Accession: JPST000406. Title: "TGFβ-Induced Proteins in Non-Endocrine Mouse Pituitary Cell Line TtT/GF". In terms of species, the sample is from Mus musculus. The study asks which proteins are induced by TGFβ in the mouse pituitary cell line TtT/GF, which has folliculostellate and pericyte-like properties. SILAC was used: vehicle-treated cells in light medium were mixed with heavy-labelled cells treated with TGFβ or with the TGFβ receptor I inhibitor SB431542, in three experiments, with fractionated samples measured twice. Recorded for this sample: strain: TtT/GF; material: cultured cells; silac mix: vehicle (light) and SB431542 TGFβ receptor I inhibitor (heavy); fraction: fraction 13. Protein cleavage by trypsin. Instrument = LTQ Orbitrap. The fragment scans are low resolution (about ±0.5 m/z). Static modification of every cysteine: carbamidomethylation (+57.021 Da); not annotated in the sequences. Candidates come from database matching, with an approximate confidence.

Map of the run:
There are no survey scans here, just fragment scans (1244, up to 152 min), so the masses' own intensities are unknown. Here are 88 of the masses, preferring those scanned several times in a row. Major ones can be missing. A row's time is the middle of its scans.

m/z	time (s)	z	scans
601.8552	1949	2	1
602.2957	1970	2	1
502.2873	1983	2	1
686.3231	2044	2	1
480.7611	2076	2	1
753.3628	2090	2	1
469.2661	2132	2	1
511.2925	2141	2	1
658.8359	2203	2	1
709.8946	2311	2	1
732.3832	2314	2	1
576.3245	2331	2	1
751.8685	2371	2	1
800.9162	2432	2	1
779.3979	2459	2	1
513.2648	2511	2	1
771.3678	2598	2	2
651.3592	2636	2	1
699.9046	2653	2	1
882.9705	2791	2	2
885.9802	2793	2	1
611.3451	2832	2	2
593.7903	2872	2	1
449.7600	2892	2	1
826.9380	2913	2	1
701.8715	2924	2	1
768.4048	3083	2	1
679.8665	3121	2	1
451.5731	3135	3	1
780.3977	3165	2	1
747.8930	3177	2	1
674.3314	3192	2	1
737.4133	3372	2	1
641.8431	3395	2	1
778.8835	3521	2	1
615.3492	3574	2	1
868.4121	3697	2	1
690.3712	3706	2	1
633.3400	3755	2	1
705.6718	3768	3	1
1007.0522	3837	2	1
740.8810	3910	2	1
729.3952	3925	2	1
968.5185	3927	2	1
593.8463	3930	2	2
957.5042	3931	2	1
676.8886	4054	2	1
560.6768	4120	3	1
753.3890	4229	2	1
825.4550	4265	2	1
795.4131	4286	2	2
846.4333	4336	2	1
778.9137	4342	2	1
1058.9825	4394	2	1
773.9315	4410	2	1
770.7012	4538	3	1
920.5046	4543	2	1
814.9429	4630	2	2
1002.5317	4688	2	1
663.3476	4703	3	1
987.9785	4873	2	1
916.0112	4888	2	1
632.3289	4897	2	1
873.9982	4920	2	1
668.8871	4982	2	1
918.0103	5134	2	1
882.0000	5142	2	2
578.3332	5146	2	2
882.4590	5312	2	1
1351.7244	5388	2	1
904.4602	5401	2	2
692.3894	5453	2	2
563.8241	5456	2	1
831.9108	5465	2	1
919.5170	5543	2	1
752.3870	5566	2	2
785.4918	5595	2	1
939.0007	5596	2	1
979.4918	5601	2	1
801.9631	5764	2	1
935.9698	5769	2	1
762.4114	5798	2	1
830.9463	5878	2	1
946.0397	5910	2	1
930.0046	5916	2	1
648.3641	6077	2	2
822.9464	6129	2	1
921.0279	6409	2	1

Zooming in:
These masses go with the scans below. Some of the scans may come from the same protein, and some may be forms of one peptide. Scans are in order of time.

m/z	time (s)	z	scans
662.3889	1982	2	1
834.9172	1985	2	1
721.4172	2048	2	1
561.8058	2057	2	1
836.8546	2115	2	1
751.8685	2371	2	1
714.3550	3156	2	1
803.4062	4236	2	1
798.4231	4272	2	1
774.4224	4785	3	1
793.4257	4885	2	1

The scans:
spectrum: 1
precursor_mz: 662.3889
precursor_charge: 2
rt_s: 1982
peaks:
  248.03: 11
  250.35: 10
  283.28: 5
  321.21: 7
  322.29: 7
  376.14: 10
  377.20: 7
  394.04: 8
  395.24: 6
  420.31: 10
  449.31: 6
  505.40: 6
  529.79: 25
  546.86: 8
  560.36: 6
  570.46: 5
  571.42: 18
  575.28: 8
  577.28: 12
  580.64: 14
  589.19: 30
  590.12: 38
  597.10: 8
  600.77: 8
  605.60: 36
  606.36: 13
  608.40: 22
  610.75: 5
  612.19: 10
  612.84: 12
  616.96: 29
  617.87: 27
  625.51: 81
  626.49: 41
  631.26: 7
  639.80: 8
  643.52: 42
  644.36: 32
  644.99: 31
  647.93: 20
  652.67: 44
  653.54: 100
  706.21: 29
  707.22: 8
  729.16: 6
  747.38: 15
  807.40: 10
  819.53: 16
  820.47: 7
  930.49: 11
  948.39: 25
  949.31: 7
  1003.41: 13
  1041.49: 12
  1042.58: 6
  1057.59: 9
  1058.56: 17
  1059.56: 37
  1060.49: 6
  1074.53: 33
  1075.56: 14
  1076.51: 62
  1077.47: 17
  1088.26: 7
Putative peptide: LK(+6.02)QEIEQQAPK(+6.02) - 99%
Source protein: Dystonin (Dst, Q91ZU6)
Peak labels: 248.03: b2 | 321.21: y3 | 376.14: b3 | 449.31: y4 | 505.40: b4 | 560.36: y5-17 | 577.28: y5 | 605.60: y10^2 | 653.54: parent-18^2 | 706.21: y6 | 707.22: y6 iso1 | 747.38: b6 | 819.53: y7 | 820.47: y7 iso1 | 930.49: y8-18 | 948.39: y8 | 949.31: y8 iso1 | 1003.41: b8 | 1057.59: b9-17 | 1074.53: b9 | 1075.56: b9 iso1 | 1076.51: y9 | 1077.47: y9 iso1

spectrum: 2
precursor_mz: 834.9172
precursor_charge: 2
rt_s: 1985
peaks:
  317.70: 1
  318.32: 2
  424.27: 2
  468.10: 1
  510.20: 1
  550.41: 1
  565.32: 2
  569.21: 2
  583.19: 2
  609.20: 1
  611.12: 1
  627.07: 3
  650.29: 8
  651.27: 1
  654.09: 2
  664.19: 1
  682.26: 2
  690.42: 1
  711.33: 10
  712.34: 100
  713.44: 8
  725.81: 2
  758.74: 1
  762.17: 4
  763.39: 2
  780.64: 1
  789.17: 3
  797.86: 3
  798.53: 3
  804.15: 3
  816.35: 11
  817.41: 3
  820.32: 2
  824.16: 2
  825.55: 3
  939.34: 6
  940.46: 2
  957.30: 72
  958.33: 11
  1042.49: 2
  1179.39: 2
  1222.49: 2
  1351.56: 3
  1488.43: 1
Putative peptide: FAAVTHSQDPPAEHR(+6.02) - 99%
Source protein: Major facilitator superfamily domain-containing protein 10 (Mfsd10, Q9D2V8)
Peak labels: 318.32: y2 | 627.07: b6 | 712.34: y6 | 713.44: y6 iso1 | 725.81: y13^2 | 824.16: b8-18 | 939.34: b9-18 | 957.30: b9 | 958.33: b9 iso1 | 1042.49: y9 | 1179.39: y10 | 1222.49: b12 | 1351.56: b13

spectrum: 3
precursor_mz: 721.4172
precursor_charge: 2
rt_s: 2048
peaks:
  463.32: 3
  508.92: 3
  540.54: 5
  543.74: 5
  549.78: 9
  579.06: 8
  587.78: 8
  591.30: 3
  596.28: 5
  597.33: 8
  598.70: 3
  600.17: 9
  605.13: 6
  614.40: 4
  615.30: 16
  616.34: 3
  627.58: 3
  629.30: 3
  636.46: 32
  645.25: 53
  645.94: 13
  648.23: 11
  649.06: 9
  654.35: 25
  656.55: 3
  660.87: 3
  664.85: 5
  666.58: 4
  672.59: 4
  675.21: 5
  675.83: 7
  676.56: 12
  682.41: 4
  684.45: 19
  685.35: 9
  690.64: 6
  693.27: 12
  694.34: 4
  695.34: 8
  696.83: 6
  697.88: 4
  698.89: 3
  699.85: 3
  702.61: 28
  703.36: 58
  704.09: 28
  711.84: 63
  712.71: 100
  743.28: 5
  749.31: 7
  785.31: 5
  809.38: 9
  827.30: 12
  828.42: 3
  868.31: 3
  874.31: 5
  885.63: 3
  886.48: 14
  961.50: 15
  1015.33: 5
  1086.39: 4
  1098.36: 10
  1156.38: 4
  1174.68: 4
Putative peptide: ELIAEHK(+6.02)PHIDK(+6.02) - 99%
Source protein: Dystonin (Dst, Q91ZU6)
Peak labels: 597.33: y5-18 | 600.17: y10^2 | 615.30: y5 | 616.34: y5 iso1 | 636.46: b11-18^2 | 645.25: b11^2 | 675.21: b6-18 | 693.27: b6 | 694.34: b6 iso1 | 712.71: parent-18^2 | 749.31: y6 | 809.38: b7-18 | 827.30: b7 | 828.42: b7 iso1 | 886.48: y7 | 1174.68: b10

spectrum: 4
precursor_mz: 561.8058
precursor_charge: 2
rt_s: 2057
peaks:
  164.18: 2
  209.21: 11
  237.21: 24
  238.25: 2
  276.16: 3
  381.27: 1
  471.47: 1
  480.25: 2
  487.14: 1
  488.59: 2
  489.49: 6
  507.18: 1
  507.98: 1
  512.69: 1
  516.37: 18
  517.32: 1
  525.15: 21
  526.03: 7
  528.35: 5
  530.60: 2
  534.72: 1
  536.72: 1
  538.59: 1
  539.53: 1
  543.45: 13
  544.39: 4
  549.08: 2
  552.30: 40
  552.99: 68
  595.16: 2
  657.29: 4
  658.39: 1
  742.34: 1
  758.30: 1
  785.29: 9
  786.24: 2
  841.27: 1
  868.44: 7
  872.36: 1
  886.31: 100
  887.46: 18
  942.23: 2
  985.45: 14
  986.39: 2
Putative peptide: HVTQEFVTR(+6.02) - 99%
Source protein: Integrin beta-4 (Itgb4, A2A863)
Peak labels: 209.21: a2 | 237.21: b2 | 528.35: y4 | 552.99: parent-18^2 | 595.16: b5 | 657.29: y5 | 658.39: y5 iso1 | 785.29: y6 | 786.24: y6 iso1 | 868.44: y7-18 | 886.31: y7 | 887.46: y7 iso1 | 942.23: b8 | 985.45: y8 | 986.39: y8 iso1

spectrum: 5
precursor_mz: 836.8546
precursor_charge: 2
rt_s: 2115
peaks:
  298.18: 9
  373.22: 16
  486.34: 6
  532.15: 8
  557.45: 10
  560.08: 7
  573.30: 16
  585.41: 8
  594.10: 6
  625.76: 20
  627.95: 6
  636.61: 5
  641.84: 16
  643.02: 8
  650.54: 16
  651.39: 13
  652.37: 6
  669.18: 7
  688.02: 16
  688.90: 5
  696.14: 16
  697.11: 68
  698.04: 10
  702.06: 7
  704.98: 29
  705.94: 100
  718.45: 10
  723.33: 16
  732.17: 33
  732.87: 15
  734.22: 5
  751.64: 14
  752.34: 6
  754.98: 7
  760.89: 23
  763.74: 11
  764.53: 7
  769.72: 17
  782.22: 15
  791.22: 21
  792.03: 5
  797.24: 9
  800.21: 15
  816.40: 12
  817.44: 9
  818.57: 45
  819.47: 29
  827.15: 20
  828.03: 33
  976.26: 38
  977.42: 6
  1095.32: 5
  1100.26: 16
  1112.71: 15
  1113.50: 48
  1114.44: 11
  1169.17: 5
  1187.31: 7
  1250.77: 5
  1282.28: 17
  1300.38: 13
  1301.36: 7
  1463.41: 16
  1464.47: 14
Putative peptide: FDCHHCNESLYGK(+6.02) - 99%
Source protein: Four and a half LIM domains protein 2 (Fhl2, O70433)
Peak labels: 373.22: y3 | 486.34: y4 | 532.15: a4 | 557.45: y9^2 | 560.08: b4 | 573.30: y5 | 594.10: b9^2 | 625.76: y10^2 | 669.18: a5 | 697.11: b5 | 698.04: b5 iso1 | 705.94: y11^2 | 732.17: b11^2 | 760.89: b12^2 | 816.40: y7 | 828.03: parent-18^2 | 976.26: y8 | 977.42: y8 iso1 | 1095.32: y9-18 | 1100.26: b8 | 1113.50: y9 | 1114.44: y9 iso1 | 1169.17: b9-18 | 1187.31: b9 | 1282.28: b10-18 | 1300.38: b10 | 1301.36: b10 iso1 | 1463.41: b11 | 1464.47: b11 iso1

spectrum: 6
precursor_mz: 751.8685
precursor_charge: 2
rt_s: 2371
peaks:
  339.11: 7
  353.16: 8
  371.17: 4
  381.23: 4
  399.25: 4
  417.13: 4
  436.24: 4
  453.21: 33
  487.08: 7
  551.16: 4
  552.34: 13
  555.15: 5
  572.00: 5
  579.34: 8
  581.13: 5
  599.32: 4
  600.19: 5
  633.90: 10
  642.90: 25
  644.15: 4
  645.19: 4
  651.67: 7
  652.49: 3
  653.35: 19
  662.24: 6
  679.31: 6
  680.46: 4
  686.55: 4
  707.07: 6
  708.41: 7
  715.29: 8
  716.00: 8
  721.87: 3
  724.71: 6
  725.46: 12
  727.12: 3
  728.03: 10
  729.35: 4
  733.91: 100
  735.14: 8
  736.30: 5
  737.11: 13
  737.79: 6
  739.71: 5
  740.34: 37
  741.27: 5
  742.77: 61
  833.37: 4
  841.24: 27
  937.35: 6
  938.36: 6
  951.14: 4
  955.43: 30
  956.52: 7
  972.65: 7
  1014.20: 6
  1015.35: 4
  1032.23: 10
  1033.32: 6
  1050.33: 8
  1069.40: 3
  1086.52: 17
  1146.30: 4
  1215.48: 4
Putative peptide: LSSEMNTSTVNSAR(+6.02) - 99%
Source protein: Lamin-B1 (Lmnb1, P14733)
Peak labels: 339.11: y3 | 399.25: b4-18 | 417.13: b4 | 436.24: y4-17 | 453.21: y4 | 552.34: y5 | 642.90: y12-18^2 | 644.15: b6-18 | 645.19: b6-17 | 653.35: y6 | 662.24: b6 | 740.34: y7 | 741.27: y7 iso1 | 742.77: parent-18^2 | 833.37: b8-17 | 841.24: y8 | 937.35: y9-18 | 955.43: y9 | 956.52: y9 iso1 | 1050.33: b10 | 1086.52: y10 | 1215.48: y11

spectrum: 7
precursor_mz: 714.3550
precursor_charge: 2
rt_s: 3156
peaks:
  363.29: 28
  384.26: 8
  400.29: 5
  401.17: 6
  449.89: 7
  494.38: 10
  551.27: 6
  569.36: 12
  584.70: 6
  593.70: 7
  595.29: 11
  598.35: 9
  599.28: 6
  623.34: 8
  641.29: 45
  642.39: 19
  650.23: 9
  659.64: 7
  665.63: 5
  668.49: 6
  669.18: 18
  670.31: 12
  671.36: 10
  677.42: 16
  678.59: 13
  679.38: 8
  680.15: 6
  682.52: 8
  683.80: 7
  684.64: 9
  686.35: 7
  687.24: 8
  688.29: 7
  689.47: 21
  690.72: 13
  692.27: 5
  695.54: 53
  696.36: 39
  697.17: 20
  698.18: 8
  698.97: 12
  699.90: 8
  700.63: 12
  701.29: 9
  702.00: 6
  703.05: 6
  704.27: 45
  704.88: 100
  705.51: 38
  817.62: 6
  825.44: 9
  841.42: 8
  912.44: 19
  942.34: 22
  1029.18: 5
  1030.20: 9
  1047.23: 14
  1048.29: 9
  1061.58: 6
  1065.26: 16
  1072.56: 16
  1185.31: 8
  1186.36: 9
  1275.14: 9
Putative peptide: AGLNCSTETMPIK(+6.02) - 99%
Source protein: Eukaryotic translation initiation factor 2 subunit 1 (Eif2s1, Q6ZWX6)
Peak labels: 363.29: y3 | 494.38: y4 | 584.70: y10-18^2 | 593.70: y10^2 | 595.29: y5 | 641.29: y11-18^2 | 650.23: y11^2 | 686.35: b7-18 | 687.24: b7-17 | 704.27: b7 | 704.88: parent-18^2 | 825.44: y7 | 912.44: y8 | 1065.26: b10 | 1072.56: y9

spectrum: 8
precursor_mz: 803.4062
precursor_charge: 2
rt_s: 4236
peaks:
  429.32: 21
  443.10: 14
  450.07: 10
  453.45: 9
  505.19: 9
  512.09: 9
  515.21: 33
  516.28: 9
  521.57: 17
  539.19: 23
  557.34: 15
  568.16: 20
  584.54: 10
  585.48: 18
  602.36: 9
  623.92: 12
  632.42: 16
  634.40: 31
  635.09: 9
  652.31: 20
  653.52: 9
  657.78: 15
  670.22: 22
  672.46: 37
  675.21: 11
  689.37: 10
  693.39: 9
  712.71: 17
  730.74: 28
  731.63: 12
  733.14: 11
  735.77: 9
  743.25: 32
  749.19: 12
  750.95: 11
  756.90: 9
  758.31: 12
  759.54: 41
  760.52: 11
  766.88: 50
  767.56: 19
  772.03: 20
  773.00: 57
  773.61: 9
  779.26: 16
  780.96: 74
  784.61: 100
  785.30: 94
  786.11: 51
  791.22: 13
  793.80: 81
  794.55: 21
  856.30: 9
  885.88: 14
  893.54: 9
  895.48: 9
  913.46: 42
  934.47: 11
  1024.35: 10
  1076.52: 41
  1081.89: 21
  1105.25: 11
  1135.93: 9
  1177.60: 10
Putative peptide: ANNTEYGLASGVFTR(+6.02) - 99%
Source protein: Mitochondrial 10-formyltetrahydrofolate dehydrogenase (Aldh1l2, Q8K009)
Peak labels: 429.32: y3 | 512.09: b5-18 | 585.48: y5 | 672.46: y6 | 675.21: b6-18 | 693.39: b6 | 743.25: y7 | 794.55: parent-18^2 | 913.46: y9 | 934.47: b9 | 1076.52: y10 | 1177.60: b12

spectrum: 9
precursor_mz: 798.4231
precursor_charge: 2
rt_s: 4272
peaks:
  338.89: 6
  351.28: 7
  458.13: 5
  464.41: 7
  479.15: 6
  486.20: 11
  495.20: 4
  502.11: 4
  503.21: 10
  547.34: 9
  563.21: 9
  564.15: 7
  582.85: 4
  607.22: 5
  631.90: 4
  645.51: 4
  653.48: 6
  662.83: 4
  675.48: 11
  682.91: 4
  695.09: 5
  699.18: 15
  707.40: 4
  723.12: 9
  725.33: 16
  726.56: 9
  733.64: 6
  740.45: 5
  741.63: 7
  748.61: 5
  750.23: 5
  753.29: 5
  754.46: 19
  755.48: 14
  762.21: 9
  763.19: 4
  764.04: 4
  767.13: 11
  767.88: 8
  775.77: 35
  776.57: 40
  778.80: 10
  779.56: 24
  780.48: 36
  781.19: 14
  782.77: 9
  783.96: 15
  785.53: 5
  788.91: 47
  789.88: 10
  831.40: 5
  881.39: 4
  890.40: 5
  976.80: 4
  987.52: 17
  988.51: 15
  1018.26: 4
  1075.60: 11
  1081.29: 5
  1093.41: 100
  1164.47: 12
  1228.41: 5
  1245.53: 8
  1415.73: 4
Putative peptide: VFANAPDSACVIGLR(+6.02) - 99%
Source protein: ATP-dependent 6-phosphofructokinase, liver type (Pfkl, P12382)
Peak labels: 351.28: y3 | 464.41: y4 | 486.20: b5-17 | 503.21: b5 | 547.34: y10^2 | 563.21: y5 | 582.85: y11^2 | 675.48: y13^2 | 723.12: y6 | 881.39: y8 | 1093.41: y10 | 1164.47: y11 | 1228.41: b12-17 | 1245.53: b12 | 1415.73: b14

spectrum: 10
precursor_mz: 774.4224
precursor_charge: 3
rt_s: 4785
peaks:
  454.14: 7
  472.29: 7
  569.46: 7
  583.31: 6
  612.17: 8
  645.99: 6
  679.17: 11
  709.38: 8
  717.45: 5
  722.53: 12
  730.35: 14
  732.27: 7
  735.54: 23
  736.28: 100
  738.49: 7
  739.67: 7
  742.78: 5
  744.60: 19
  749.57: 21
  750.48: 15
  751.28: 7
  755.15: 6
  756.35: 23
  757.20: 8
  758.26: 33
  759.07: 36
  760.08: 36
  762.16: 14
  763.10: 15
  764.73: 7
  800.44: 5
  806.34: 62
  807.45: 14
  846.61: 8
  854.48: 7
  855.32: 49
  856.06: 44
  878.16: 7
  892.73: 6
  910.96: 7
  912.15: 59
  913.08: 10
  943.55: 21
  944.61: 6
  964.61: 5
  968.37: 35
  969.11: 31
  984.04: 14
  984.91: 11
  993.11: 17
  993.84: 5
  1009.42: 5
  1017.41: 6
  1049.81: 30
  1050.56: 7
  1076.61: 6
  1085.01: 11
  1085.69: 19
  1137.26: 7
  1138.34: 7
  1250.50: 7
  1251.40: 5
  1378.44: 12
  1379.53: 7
Putative peptide: DGNVLLHEMQIQHPTASLIAK(+6.02) - 50%; else DGNVLLHEMQIQHPTASIIAK(+6.02) - 50%
These differ only by I and L, which have the same mass.
Source protein: T-complex protein 1 subunit zeta (Cct6a, P80317) (or a close relative)
Peak labels (top candidate): 472.29: y9^2 | 569.46: b10^2 | 612.17: b6 | 679.17: y18^3 | 709.38: y7 | 722.53: y13^2 | 732.27: b7-17 | 736.28: y20^3 | 749.57: b7 or b13-18^2 | 758.26: b13^2 | 806.34: y8 | 807.45: y8 iso1 | 855.32: y15^2 | 912.15: y16^2 | 943.55: y9 | 944.61: y9 iso1 | 968.37: y17^2 | 984.04: b18-18^2 | 993.11: b18^2 | 1009.42: b9 | 1049.81: b19^2 | 1085.01: b20^2 | 1250.50: b11 | 1251.40: b11 iso1 | 1378.44: b12 | 1379.53: b12 iso1

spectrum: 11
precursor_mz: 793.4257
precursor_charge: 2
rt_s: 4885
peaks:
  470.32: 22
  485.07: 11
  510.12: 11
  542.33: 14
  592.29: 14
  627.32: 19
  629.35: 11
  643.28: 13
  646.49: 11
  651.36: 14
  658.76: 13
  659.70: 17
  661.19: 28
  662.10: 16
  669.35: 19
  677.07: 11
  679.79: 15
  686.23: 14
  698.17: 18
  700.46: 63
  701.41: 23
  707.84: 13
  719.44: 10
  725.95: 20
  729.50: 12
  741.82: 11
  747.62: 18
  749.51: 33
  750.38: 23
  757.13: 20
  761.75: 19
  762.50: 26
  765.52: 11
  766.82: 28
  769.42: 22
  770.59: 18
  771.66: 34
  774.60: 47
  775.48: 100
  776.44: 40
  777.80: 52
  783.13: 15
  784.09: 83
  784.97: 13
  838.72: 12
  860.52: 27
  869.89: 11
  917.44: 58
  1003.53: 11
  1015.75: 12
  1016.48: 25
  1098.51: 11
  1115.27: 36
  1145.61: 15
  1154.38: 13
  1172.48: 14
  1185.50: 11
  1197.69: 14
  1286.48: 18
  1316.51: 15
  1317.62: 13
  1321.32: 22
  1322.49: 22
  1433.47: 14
Putative peptide: LTLLEVGCGTGANFK(+6.02) - 99%
Source protein: Methyltransferase hypoxia inducible domain containing 1 (Methig1, Q76I26)
Peak labels: 542.33: y5 | 643.28: y6 | 651.36: b6-18 | 669.35: b6 | 700.46: y7 | 701.41: y7 iso1 | 784.09: parent-18^2 | 860.52: y8 | 917.44: y9 | 1016.48: y10 | 1145.61: y11 | 1172.48: b12 | 1286.48: b13

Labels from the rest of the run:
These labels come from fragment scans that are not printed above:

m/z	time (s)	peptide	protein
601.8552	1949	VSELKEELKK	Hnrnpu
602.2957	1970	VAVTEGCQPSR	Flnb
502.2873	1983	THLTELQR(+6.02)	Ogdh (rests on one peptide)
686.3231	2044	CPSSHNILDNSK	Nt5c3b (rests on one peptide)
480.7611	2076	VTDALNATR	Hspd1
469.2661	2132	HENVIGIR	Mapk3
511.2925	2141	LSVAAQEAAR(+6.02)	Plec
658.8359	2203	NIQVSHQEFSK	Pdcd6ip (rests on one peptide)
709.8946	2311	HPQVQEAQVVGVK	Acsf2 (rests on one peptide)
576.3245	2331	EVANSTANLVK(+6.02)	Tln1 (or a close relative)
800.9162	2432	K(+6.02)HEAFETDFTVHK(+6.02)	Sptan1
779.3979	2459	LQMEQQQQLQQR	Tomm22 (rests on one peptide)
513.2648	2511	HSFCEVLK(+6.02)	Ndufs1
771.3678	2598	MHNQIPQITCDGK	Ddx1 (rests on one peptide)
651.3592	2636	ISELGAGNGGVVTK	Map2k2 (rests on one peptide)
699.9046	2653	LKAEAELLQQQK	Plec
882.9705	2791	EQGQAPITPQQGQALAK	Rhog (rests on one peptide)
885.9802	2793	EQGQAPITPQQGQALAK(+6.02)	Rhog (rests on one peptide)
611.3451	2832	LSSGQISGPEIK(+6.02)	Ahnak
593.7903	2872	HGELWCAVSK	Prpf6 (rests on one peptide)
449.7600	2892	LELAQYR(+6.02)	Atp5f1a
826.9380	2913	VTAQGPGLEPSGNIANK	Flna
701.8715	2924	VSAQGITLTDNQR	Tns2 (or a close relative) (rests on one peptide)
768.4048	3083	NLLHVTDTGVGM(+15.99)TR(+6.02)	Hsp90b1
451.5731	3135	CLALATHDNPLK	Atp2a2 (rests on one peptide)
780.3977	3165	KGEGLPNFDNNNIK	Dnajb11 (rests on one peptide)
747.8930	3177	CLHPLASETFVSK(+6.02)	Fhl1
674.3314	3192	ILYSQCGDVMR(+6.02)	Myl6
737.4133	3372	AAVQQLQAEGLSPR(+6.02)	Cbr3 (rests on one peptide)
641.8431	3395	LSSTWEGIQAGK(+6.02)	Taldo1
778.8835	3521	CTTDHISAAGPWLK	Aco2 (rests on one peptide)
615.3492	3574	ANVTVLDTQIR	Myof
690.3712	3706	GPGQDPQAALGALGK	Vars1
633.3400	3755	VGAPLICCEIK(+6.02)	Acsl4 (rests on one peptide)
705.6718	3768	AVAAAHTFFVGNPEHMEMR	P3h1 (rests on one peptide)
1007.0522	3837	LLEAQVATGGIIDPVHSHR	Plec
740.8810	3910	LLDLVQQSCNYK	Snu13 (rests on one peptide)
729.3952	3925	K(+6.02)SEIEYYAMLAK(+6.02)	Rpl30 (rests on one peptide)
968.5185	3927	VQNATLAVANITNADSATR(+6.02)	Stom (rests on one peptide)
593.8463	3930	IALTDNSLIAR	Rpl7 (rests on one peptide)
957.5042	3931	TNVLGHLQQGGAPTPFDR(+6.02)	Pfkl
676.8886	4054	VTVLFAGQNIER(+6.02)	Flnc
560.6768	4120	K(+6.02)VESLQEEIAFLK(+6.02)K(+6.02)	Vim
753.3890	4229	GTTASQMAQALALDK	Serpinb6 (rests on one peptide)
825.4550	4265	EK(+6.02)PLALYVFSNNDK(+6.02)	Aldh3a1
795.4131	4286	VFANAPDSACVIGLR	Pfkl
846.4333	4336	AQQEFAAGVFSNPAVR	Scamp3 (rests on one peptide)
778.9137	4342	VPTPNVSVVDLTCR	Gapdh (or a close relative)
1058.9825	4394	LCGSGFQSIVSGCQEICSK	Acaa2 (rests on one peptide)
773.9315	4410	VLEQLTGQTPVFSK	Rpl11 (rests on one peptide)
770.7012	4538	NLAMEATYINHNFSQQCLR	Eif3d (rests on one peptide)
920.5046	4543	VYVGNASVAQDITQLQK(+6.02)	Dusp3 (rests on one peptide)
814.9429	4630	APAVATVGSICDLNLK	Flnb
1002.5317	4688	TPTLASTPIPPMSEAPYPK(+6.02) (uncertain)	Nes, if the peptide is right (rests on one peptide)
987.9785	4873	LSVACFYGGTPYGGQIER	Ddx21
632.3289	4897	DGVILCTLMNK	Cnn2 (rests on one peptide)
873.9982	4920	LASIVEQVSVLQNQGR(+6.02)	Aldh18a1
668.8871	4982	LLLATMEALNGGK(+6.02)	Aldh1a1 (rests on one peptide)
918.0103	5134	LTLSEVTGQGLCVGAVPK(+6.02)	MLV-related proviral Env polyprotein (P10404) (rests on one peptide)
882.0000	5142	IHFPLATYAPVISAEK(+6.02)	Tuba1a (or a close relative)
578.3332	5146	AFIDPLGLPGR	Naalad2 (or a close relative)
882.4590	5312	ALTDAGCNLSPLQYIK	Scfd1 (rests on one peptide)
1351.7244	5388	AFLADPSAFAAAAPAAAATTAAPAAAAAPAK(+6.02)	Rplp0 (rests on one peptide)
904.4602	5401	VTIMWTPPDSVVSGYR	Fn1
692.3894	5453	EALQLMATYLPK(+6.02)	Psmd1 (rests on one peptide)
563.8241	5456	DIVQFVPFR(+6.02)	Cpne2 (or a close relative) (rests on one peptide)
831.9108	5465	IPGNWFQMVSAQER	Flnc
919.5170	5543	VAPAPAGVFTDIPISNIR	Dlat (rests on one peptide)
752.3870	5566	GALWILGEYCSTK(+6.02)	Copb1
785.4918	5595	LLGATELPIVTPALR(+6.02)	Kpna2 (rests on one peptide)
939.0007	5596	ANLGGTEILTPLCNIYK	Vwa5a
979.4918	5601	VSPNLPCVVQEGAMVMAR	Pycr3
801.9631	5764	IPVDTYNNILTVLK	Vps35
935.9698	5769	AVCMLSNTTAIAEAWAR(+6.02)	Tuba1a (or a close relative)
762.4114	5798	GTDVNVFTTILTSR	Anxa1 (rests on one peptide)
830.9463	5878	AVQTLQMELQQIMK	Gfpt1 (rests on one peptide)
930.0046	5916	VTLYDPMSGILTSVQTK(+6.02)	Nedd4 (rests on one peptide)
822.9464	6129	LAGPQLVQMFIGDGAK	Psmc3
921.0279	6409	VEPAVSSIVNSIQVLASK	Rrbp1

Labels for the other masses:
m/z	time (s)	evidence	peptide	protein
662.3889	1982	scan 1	LK(+6.02)QEIEQQAPK(+6.02)	Dst
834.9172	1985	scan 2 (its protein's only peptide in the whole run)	FAAVTHSQDPPAEHR(+6.02)	Mfsd10 (rests on one peptide)
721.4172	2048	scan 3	ELIAEHK(+6.02)PHIDK(+6.02)	Dst
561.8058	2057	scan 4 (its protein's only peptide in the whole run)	HVTQEFVTR(+6.02)	Itgb4 (rests on one peptide)
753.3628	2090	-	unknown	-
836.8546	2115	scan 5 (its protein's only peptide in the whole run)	FDCHHCNESLYGK(+6.02)	Fhl2 (rests on one peptide)
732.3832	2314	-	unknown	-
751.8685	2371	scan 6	LSSEMNTSTVNSAR(+6.02)	Lmnb1
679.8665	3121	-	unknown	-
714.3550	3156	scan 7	AGLNCSTETMPIK(+6.02)	Eif2s1
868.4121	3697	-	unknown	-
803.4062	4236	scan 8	ANNTEYGLASGVFTR(+6.02)	Aldh1l2
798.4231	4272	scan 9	VFANAPDSACVIGLR(+6.02)	Pfkl
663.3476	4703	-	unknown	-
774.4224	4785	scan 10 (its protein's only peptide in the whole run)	DGNVLLHEMQIQHPTASLIAK(+6.02) (I or L uncertain)	Cct6a (or a close relative) (rests on one peptide)
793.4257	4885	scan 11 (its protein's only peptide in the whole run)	LTLLEVGCGTGANFK(+6.02)	Methig1 (rests on one peptide)
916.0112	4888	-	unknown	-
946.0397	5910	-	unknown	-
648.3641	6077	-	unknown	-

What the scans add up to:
- Scans 1 and 3: 2 peptides of Dystonin (Dst, Q91ZU6). These scans cover residues 4713-4723 and 5807-5818 of its 7393 residues.